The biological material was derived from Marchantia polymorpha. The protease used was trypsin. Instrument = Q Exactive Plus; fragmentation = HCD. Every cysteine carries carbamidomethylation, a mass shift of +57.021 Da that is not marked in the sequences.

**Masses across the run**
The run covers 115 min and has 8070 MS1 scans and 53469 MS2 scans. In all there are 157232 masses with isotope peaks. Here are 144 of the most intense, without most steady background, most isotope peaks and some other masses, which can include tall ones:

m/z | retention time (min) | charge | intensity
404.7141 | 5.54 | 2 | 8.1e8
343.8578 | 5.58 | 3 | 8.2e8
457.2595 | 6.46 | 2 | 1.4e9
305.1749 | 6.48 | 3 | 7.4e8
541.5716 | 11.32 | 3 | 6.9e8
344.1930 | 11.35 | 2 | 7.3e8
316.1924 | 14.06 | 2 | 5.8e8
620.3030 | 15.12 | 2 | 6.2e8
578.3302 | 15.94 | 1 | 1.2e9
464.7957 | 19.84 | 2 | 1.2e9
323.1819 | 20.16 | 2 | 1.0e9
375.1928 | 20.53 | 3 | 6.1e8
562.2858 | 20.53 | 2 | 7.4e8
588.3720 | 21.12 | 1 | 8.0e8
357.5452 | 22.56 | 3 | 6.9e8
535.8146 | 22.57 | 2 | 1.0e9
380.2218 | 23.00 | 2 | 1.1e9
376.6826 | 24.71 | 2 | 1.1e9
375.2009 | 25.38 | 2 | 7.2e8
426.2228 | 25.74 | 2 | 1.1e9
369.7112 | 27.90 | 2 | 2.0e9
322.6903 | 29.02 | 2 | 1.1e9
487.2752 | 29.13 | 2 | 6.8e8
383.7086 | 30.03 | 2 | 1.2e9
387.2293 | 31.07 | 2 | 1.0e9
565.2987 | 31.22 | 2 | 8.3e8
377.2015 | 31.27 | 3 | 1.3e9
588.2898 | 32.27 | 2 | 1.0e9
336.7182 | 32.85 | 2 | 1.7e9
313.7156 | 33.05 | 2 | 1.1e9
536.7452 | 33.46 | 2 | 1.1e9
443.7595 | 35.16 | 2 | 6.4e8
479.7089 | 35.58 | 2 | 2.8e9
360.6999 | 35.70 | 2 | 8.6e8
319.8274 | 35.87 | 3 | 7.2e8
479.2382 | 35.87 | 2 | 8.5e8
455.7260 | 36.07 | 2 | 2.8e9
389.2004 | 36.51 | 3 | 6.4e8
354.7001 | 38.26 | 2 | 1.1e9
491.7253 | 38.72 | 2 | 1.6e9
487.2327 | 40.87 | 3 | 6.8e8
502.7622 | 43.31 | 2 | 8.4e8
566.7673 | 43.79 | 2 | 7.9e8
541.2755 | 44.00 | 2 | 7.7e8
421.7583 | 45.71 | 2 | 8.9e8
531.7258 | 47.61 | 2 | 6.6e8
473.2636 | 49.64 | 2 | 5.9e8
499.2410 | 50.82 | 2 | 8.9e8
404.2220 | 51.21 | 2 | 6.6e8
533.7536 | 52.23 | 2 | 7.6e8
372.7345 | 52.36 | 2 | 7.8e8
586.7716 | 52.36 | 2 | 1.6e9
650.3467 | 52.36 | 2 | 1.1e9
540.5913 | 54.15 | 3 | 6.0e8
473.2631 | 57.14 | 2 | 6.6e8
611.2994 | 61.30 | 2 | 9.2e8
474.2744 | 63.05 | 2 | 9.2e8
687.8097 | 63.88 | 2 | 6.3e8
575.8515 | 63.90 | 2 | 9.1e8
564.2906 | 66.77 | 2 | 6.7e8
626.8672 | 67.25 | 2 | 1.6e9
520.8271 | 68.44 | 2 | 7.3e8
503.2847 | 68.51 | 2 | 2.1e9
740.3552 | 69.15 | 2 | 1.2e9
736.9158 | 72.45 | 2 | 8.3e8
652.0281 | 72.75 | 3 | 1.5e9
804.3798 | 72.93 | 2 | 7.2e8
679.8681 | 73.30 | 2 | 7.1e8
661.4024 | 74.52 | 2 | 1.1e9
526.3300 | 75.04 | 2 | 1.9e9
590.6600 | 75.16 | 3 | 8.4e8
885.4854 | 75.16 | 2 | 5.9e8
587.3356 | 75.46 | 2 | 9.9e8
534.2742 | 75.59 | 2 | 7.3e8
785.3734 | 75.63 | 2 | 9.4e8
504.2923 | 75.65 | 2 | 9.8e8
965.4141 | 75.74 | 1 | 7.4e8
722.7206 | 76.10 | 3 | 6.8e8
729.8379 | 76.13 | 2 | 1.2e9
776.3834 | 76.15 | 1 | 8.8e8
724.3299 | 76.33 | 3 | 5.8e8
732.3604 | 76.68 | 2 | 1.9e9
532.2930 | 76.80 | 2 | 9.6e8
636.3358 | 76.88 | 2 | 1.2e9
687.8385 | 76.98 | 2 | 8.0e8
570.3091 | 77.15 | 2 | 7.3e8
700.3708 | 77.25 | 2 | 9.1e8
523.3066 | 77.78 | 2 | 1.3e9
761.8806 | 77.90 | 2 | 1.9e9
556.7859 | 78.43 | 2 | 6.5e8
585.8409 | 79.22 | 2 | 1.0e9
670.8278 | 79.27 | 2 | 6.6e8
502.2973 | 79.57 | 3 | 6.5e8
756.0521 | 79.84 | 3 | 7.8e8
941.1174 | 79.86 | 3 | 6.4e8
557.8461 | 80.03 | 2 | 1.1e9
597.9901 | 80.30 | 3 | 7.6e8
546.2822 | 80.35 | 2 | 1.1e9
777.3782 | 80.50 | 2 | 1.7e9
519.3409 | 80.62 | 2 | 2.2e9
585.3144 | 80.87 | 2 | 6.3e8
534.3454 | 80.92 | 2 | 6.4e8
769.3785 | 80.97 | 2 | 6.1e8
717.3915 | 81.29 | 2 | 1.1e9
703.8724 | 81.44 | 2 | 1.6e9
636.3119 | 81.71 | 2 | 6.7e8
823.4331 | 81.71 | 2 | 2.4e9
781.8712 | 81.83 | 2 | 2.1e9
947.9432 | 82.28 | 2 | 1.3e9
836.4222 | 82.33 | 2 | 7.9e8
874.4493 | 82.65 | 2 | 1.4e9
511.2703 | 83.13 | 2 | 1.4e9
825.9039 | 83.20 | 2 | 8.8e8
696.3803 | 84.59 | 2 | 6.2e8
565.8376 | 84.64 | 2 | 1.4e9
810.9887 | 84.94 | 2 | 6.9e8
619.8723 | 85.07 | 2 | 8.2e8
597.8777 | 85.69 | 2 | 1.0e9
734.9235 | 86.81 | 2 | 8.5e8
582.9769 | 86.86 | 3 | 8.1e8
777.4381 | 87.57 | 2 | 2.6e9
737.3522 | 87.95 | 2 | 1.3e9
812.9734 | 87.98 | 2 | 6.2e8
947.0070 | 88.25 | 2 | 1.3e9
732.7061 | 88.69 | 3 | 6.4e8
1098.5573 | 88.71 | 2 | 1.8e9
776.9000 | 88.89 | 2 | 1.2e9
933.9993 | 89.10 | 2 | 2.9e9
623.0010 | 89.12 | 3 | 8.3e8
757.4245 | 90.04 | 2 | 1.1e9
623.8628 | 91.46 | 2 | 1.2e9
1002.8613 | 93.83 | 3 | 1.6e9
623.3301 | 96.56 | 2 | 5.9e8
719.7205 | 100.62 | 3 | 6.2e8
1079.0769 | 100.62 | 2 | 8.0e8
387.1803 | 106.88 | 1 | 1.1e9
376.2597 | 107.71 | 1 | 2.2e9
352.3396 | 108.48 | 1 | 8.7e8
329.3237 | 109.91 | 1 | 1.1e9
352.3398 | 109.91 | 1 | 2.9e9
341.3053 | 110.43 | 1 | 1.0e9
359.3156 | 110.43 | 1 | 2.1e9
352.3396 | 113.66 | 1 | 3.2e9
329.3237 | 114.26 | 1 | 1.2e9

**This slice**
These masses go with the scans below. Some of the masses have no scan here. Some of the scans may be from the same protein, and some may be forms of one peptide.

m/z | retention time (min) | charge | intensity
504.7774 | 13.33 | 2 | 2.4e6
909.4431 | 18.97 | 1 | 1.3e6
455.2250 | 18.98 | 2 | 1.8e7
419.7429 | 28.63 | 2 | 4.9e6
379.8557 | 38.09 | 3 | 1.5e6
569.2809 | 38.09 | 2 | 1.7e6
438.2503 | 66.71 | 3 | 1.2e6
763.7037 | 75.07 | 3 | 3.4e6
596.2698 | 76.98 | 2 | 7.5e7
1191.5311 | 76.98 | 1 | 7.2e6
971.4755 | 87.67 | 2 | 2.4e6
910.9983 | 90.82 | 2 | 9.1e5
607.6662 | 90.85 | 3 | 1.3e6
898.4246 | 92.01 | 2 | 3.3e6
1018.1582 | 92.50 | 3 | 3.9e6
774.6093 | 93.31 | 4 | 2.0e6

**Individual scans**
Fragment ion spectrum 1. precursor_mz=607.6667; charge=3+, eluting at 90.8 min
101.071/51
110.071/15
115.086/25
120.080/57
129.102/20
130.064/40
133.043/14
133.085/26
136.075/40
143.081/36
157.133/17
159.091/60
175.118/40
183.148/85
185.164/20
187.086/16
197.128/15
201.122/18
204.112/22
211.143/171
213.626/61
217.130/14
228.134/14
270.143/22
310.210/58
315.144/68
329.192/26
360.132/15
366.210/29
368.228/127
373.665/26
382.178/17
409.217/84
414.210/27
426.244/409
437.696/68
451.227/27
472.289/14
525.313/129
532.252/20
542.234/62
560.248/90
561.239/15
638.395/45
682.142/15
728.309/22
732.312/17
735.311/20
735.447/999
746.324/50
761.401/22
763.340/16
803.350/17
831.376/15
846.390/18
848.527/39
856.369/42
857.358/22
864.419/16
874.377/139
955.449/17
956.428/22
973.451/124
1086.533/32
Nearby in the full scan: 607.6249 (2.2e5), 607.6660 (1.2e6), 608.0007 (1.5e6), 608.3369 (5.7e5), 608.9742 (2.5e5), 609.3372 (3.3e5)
What each peak is: 175.118 y1 +R, 329.192 y3 +PG, 426.244 y4 +P, 213.626 y4²⁺, 525.313 y5 +V, 638.395 y6 +L, 735.447 y7 +P, 368.228 y7²⁺, 848.527 y8 +L, 143.081 b2 +AA, 360.132 b4 +GC, 560.248 b6 +TV, 746.324 b7 +W, 874.377 b8 +Q, 973.451 b9 +V, 1086.533 b10 +L, 409.217 y4-NH3, 542.234 b6-H2O, 728.309 b7-H2O, 856.369 b8-H2O, 857.358 b8-NH3, 955.449 b9-H2O, 956.428 b9-NH3, 115.086 a2, 532.252 a6, 846.390 a8, 183.148 internal LP-CO, 197.128 internal VP, 201.122 internal TV, 211.143 internal LP, 228.134 internal QV, 310.210 internal VLP, 315.144 internal WQ, 414.210 internal VWQ, 101.071 immonium Q, 133.043 immonium C(cam), 159.091 immonium W
Peptide: AAGCTVWQVLPLVPPGR 99%

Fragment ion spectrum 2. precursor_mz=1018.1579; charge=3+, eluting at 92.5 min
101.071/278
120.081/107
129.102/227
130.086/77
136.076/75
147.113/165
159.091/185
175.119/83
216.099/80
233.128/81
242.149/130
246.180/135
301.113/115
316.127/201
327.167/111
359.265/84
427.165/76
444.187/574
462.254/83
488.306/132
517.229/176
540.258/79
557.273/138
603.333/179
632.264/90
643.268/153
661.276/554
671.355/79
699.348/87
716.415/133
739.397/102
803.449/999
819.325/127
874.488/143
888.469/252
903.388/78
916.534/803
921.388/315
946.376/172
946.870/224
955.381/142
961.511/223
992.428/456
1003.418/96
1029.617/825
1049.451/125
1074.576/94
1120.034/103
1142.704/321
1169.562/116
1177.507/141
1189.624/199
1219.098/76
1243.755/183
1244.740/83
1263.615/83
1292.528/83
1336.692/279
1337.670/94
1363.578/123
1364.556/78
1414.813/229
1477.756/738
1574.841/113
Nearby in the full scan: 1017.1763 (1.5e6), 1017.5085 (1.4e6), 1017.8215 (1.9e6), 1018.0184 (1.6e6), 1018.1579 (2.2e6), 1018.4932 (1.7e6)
What each peak is: 147.113 y1 +K, 246.180 y2 +V, 359.265 y3 +L, 488.306 y4 +E, 603.333 y5 +D, 716.415 y6 +L, 803.449 y7 +S, 916.534 y8 +I, 1029.617 y9 +L, 1142.704 y10 +L, 1243.755 y11 +T, 1414.813 y13 +GN, 1574.841 y14 +C, 517.229 b5, 661.276 b7 +GS, 921.388 b9 +PY, 992.428 b10 +A, 1049.451 b11 +G, 1177.507 b12 +Q, 1292.528 b13 +D, 1363.578 b14 +A, 819.325 b16²⁺ +NC, 955.381 b19²⁺ +GNT, 129.102 y1-H2O, 130.086 y1-NH3, 643.268 b7-H2O, 903.388 b9-H2O, 946.376 b19-H2O²⁺, 946.870 b19-NH3²⁺, 1003.418 b20-NH3²⁺, 216.099 internal NT, 301.113 internal GQD, 632.264 internal PYAGQD, 101.071 immonium Q, 136.076 immonium Y
Peptide: KSGEDGSPYAGQDANCGNTLLISLDELVK picked at isotope +1 99%

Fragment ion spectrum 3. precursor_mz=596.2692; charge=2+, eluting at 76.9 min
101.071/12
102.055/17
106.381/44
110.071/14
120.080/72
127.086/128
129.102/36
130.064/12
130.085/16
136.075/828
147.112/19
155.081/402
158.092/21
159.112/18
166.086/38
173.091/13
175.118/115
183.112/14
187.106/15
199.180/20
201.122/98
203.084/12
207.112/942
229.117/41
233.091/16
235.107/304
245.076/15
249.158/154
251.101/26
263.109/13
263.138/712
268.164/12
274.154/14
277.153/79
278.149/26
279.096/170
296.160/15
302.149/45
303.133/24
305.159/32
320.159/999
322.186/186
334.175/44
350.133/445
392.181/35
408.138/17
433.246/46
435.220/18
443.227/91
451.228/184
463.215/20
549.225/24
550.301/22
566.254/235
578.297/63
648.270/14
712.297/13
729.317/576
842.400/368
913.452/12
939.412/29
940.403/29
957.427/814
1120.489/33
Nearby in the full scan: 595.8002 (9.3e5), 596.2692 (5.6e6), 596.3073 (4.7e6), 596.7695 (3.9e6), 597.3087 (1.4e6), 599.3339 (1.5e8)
What each peak is: 175.118 y1 +R, 322.186 y2 +F, 451.228 y3 +E, 566.254 y4 +D, 729.317 y5 +Y, 842.400 y6 +L, 957.427 y7 +D, 1120.489 y8 +Y, 235.107 b2 +AY, 350.133 b3 +D, 463.215 b4 +L, 158.092 y1-NH3, 305.159 y2-NH3, 549.225 y4-NH3, 712.297 y5-NH3, 939.412 y7-H2O, 940.403 y7-NH3, 207.112 a2, 435.220 a4, 201.122 internal DL-CO, 229.117 internal DL, 245.076 internal DE, 249.158 internal LY-CO, 251.101 internal YD-CO, 277.153 internal LY, 279.096 internal YD, 392.181 internal YDL, 408.138 internal YDE, 102.055 immonium E, 120.080 immonium F, 136.075 immonium Y
Peptide: AYDLYDEFR 99%

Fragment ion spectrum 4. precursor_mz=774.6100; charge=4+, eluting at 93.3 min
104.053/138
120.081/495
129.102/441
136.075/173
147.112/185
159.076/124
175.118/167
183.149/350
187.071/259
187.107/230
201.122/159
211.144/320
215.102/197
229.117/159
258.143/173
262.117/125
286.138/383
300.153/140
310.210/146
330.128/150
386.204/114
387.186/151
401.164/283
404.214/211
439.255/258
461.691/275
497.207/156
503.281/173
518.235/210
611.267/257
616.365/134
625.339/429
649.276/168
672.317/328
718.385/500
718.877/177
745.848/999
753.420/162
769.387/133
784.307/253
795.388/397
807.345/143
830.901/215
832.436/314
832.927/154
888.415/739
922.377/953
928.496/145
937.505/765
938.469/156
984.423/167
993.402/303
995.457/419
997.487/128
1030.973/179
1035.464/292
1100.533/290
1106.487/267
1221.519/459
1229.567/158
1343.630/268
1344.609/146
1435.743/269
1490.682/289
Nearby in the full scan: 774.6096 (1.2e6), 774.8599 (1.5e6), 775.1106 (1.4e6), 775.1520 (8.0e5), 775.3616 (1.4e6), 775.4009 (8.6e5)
What each peak is: 147.112 y1 +K, 404.214 y3 +QE, 503.281 y4 +V, 616.365 y5 +L, 753.420 y6 +H, 1100.533 y9 +SME, 1229.567 y10 +E, 1343.630 y11 +N, 672.317 y11²⁺, 1490.682 y12 +F, 745.848 y12²⁺, 795.388 y13²⁺ +V, 830.901 y14²⁺ +A, 888.415 y15²⁺ +D, 995.457 y17²⁺ +DV, 1030.973 y18²⁺ +A, 649.276 b5, 807.345 b7 +SA, 922.377 b8 +D, 461.691 b8²⁺, 1035.464 b9 +L, 518.235 b9²⁺, 1106.487 b10 +A, 1221.519 b11 +D, 611.267 b11²⁺, 129.102 y1-H2O, 258.143 y2-H2O, 386.204 y3-H2O, 387.186 y3-NH3, 159.076 internal SA, 187.071 internal AD, 187.107 internal DV-CO, 201.122 internal DL-CO, 215.102 internal DV, 229.117 internal DL, 262.117 internal FN, 286.138 internal ADV, 300.153 internal ADL, 330.128 internal DVD, 401.164 internal ADVD, 104.053 immonium M, 120.081 immonium F
Peptide: FKEEDSADLADVDAVFNESMEHLVQEK 99%

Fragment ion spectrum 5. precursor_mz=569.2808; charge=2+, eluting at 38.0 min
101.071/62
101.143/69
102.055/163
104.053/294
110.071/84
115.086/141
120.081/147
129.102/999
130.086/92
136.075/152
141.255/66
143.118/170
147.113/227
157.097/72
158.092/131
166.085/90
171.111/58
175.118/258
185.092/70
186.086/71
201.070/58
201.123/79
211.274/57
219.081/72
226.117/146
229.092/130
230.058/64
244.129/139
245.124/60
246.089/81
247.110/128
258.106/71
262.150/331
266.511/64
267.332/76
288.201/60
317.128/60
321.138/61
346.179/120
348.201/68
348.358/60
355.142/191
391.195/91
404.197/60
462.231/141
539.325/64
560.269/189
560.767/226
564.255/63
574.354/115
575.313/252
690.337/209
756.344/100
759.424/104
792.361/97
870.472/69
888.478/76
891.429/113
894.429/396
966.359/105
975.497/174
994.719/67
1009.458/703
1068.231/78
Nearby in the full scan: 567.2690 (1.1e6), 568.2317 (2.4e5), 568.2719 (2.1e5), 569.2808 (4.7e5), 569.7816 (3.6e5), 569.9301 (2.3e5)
What each peak is: 175.118 y1 +R, 262.150 y2 +S, 391.195 y3 +E, 462.231 y4 +A, 575.313 y5 +L, 690.337 y6 +D, 894.429 y8 +GF, 1009.458 y9 +D, 244.129 b2 +KD, 158.092 y1-NH3, 245.124 y2-NH3, 226.117 b2-H2O, 560.269 p-H2O²⁺, 560.767 p-NH3²⁺, 102.055 immonium E, 120.081 immonium F
Peptide: KDGFDLAESR 99%

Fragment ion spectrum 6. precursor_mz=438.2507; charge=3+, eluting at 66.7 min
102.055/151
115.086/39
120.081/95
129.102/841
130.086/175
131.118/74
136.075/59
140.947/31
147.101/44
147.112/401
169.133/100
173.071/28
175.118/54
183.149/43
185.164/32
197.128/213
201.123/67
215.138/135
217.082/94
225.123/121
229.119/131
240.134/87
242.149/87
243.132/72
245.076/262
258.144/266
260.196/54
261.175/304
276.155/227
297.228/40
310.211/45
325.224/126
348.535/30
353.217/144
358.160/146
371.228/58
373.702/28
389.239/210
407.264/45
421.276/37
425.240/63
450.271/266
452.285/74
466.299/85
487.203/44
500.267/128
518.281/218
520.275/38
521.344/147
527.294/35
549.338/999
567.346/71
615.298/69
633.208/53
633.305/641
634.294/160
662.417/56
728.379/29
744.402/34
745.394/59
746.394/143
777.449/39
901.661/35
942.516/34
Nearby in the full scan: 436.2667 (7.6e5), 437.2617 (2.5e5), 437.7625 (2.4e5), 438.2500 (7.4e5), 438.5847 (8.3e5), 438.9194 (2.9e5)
What each peak is: 147.112 y1 +K, 276.155 y2 +E, 389.239 y3 +L, 518.281 y4 +E, 633.305 y5 +D, 746.394 y6 +L, 373.702 y6²⁺, 942.516 y8 +PV, 243.132 b2 +EL, 371.228 b3 +K, 567.346 b5 +PV, 129.102 y1-H2O, 130.086 y1-NH3, 258.144 y2-H2O, 500.267 y4-H2O, 615.298 y5-H2O, 728.379 y6-H2O, 527.294 y9-NH3²⁺, 225.123 b2-H2O, 353.217 b3-H2O, 450.271 b4-H2O, 549.338 b5-H2O, 662.417 b6-H2O, 777.449 b7-H2O, 102.055 a1, 215.138 a2, 169.133 internal PV-CO, 197.128 internal PV, 201.123 internal LD-CO, 217.082 internal DE-CO, 229.119 internal LD, 245.076 internal DE, 310.211 internal PVL, 325.224 internal KPV, 358.160 internal LDE, 425.240 internal PVLD, 487.203 internal DELE
Peptide: ELKPVLDELEK 99%

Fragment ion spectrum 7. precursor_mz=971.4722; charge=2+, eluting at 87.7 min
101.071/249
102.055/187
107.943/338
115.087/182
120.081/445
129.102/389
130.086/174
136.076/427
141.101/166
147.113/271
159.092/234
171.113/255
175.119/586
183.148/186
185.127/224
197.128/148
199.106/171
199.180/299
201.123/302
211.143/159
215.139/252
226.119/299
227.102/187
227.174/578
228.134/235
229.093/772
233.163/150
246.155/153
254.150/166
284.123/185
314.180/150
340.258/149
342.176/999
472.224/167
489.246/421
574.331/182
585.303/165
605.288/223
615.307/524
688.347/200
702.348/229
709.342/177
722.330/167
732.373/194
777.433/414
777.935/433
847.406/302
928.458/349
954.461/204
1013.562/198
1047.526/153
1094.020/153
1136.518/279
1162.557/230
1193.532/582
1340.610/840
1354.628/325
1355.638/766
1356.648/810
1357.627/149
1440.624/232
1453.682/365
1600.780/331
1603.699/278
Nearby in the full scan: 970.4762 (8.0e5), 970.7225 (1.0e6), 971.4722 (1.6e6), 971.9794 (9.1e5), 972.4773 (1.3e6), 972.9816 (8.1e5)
What each peak is: 147.113 y1 +K, 615.307 y5, 702.348 y6 +S, 1136.518 y10, 1193.532 y11 +G, 1340.610 y12 +F, 1453.682 y13 +I, 1600.780 y14 +F, 229.093 b2 +NN, 342.176 b3 +L, 489.246 b4 +F, 129.102 y1-H2O, 130.086 y1-NH3, 472.224 b4-NH3, 585.303 b5-NH3, 732.373 b6-NH3, 314.180 a3, 101.071 immonium Q, 102.055 immonium E, 120.081 immonium F
Peptide: NNLFIFGGEFTSPNQEK 99%
Probably mixed in: LLLYDYDTVELANMNR/2 at m/z 971.98, with 175.119 y1, 227.174 b2, 340.258 b3, 847.406 y7, 1047.526 y9, 1162.557 y10, 1603.699 y13

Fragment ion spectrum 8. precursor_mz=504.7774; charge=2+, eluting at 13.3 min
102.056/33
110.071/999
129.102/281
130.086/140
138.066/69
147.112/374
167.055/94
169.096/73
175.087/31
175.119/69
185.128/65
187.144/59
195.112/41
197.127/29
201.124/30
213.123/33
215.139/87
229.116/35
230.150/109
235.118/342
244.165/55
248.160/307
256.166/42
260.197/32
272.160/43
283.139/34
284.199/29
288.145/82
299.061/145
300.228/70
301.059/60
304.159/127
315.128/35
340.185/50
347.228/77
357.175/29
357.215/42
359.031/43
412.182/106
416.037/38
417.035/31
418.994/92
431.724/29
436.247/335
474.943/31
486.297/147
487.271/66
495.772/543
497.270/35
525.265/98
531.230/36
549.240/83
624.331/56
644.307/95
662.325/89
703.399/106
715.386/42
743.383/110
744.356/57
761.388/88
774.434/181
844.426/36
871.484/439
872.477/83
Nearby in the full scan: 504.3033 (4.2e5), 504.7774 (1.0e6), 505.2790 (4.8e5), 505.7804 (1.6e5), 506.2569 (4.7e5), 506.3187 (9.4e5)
What each peak is: 147.112 y1 +K, 248.160 y2 +T, 347.228 y3 +V, 703.399 y6 +NEI, 774.434 y7 +A, 871.484 y8 +P, 436.247 y8²⁺, 235.118 b2 +HP, 549.240 b5 +ANE, 662.325 b6 +I, 761.388 b7 +V, 431.724 b8²⁺ +T, 129.102 y1-H2O, 130.086 y1-NH3, 230.150 y2-H2O, 288.145 b3-H2O, 531.230 b5-H2O, 644.307 b6-H2O, 743.383 b7-H2O, 844.426 b8-H2O, 495.772 p-H2O²⁺, 169.096 internal PA, 201.124 internal VT, 283.139 internal PAN, 315.128 internal ANE, 357.175 internal NEI, 412.182 internal PANE, 525.265 internal PANEI, 624.331 internal PANEIV, 102.056 immonium E, 110.071 immonium H
Peptide: HPANEIVTK 99%

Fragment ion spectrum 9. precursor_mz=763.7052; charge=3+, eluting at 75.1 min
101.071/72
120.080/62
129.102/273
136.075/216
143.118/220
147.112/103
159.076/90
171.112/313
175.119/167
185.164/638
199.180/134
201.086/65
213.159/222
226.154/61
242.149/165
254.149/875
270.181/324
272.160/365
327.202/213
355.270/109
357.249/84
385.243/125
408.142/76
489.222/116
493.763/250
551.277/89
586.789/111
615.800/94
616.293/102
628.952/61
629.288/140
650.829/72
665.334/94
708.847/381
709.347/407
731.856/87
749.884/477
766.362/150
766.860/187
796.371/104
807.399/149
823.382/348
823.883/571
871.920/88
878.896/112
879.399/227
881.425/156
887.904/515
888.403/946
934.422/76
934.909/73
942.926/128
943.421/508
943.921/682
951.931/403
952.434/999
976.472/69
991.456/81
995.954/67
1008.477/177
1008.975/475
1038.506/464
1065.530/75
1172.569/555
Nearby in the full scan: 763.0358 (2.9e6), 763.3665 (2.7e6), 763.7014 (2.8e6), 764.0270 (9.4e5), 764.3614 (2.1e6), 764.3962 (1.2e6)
What each peak is: 175.119 y1 +R, 489.222 y4 +PCG, 493.763 y8²⁺, 551.277 y9²⁺ +D, 615.800 y10²⁺ +E, 665.334 y11²⁺ +V, 708.847 y12²⁺ +S, 766.362 y13²⁺ +D, 823.382 y14²⁺ +N, 887.904 y15²⁺ +E, 951.931 y16²⁺ +Q, 1008.477 y17²⁺ +L, 159.076 b2 +GT, 272.160 b3 +L, 385.243 b4 +L, 878.896 y15-H2O²⁺, 879.399 y15-NH3²⁺, 942.926 y16-H2O²⁺, 943.421 y16-NH3²⁺, 254.149 b3-H2O, 357.249 a4, 101.071 immonium Q, 709.347 y12²⁺ 13C, 766.860 y13²⁺ 13C, 823.883 y14²⁺ 13C, 888.403 y15²⁺ 13C, 943.921 y16-NH3²⁺ 13C, 952.434 y16²⁺ 13C, 1008.975 y17²⁺ 13C
Peptide: GTLLQENDSVEDEIVRPCGR picked at isotope +2 99%

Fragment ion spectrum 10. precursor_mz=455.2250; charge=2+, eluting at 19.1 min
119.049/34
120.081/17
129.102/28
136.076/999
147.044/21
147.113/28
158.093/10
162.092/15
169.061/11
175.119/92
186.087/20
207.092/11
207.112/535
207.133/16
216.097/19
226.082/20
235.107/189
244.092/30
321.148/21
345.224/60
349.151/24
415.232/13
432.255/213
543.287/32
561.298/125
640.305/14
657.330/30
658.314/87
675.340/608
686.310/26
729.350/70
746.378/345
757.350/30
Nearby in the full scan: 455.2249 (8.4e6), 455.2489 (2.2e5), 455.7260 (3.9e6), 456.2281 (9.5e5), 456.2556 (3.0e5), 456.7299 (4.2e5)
What each peak is: 175.119 y1 +R, 345.224 y3 +GI, 432.255 y4 +S, 561.298 y5 +E, 675.340 y6 +N, 746.378 y7 +A, 235.107 b2 +YA, 349.151 b3 +N, 158.093 y1-NH3, 415.232 y4-NH3, 543.287 y5-H2O, 657.330 y6-H2O, 658.314 y6-NH3, 729.350 y7-NH3, 207.112 a2, 186.087 internal AN, 216.097 internal NE-CO, 226.082 internal NE-H2O, 244.092 internal NE, 136.076 immonium Y
Peptide: YANESGIR 99%

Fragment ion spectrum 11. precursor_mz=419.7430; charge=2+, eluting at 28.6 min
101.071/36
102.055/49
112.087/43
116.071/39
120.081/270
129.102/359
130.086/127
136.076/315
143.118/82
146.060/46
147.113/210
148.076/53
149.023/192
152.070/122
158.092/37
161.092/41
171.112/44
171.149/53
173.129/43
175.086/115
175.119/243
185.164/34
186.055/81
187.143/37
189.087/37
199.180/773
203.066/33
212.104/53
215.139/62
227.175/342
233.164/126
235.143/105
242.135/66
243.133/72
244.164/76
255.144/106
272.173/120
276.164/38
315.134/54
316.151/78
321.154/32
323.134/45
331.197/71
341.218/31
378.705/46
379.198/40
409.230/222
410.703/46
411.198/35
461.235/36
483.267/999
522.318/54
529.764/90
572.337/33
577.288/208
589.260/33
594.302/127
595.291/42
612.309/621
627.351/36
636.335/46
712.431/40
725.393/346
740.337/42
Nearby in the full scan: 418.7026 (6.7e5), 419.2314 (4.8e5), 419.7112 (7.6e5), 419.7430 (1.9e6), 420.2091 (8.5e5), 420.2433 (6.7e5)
What each peak is: 175.119 y1 +R, 272.173 y2 +P, 483.267 y4 +PN, 242.135 y4²⁺, 612.309 y5 +E, 725.393 y6 +L, 227.175 b2 +IL, 158.092 y1-NH3, 255.144 y2-NH3, 594.302 y5-H2O, 199.180 a2, 212.104 internal PN, 215.139 internal LE-CO, 243.133 internal LE, 102.055 immonium E, 112.087 immonium R-NH3
Peptide: ILEPNPR 99%

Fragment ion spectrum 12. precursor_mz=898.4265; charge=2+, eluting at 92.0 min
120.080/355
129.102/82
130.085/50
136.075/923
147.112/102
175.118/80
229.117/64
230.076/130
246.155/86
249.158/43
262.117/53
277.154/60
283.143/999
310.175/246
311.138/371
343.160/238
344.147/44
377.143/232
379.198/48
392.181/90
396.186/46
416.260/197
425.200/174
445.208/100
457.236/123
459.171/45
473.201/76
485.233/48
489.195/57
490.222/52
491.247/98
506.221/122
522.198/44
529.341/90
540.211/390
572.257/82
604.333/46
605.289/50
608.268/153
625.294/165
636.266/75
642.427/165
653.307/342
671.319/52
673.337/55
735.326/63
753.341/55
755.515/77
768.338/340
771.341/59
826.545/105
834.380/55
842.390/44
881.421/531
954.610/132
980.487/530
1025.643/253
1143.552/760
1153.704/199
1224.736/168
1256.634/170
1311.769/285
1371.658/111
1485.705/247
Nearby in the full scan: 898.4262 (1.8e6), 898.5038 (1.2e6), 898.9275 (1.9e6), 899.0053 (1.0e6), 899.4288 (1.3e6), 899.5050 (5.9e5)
What each peak is: 147.112 y1 +K, 310.175 y2 +Y, 425.200 y3 +D, 653.307 y5 +LD, 768.338 y6 +D, 881.421 y7 +L, 980.487 y8 +V, 1485.705 y12, 311.138 b2 +YF, 540.211 b4 +ND, 1371.658 b11, 129.102 y1-H2O, 130.085 y1-NH3, 522.198 b4-H2O, 636.266 b5-NH3, 283.143 a2, 229.117 internal DL, 230.076 internal ND, 249.158 internal LY-CO, 262.117 internal FN, 277.154 internal LY, 343.160 internal NDL, 377.143 internal FND, 392.181 internal DLY, 459.171 internal DLDD, 491.247 internal DLYV, 506.221 internal NDLY, 120.080 immonium F, 136.075 immonium Y
Peptide: YFNDLYVLDLDDYK 99%
Probably mixed in: AEGGGLSAQAQAILLGIAR/2 at m/z 898.51, with 175.118 y1, 246.155 y2, 416.260 y4, 485.233 b6, 529.341 y5, 642.427 y6, 755.515 y7, 826.545 y8, 954.610 y9, 1025.643 y10, 1153.704 y11, 1224.736 y12, 1311.769 y13

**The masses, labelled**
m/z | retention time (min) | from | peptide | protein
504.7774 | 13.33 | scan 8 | HPANEIVTK | non-specific serine/threonine protein kinase (A0A176VS54)
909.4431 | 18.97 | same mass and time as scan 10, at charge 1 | YANESGIR | 4-alpha-glucanotransferase (A0AAF6AW12)
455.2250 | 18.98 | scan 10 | YANESGIR | 4-alpha-glucanotransferase (A0AAF6AW12)
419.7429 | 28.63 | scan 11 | ILEPNPR | non-specific serine/threonine protein kinase (A0A176VS54)
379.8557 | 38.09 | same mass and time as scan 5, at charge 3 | KDGFDLAESR | DUF4110 domain-containing protein (A0AAF6ASZ0)
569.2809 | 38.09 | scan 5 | KDGFDLAESR | DUF4110 domain-containing protein (A0AAF6ASZ0)
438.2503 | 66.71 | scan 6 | ELKPVLDELEK | DUF4110 domain-containing protein (A0AAF6ASZ0)
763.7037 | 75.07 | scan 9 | GTLLQENDSVEDEIVRPCGR picked at isotope +2 | DUF4110 domain-containing protein (A0AAF6ASZ0)
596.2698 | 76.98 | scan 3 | AYDLYDEFR | 4-alpha-glucanotransferase (A0AAF6AW12)
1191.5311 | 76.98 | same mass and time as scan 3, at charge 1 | AYDLYDEFR | 4-alpha-glucanotransferase (A0AAF6AW12)
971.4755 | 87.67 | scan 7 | NNLFIFGGEFTSPNQEK | DUF4110 domain-containing protein (A0AAF6ASZ0)
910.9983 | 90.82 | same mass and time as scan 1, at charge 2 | AAGCTVWQVLPLVPPGR | 4-alpha-glucanotransferase (A0AAF6AW12)
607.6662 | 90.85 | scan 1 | AAGCTVWQVLPLVPPGR | 4-alpha-glucanotransferase (A0AAF6AW12)
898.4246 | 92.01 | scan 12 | YFNDLYVLDLDDYK | DUF4110 domain-containing protein (A0AAF6ASZ0)
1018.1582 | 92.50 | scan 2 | KSGEDGSPYAGQDANCGNTLLISLDELVK picked at isotope +1 | 4-alpha-glucanotransferase (A0AAF6AW12)
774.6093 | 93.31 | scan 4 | FKEEDSADLADVDAVFNESMEHLVQEK | non-specific serine/threonine protein kinase (A0A176VS54)

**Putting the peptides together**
- Scans 1, 2, 3 and 10: 4 peptides of 4-alpha-glucanotransferase (Mp_3g00810, A0AAF6AW12). These scans cover residues 133-178, 304-311 and 386-394 of its 607 residues.
- Scans 4, 8 and 11: 3 peptides of non-specific serine/threonine protein kinase (AXG93_620s1200, A0A176VS54). These scans cover residues 248-254, 277-303 and 346-354 of its 441 residues.
- Scans 5, 6, 7, 9 and 12: 5 peptides of DUF4110 domain-containing protein (Mp_1g22040, A0AAF6ASZ0). These scans cover residues 135-151, 207-220, 406-425, 598-607 and 610-620 of its 652 residues.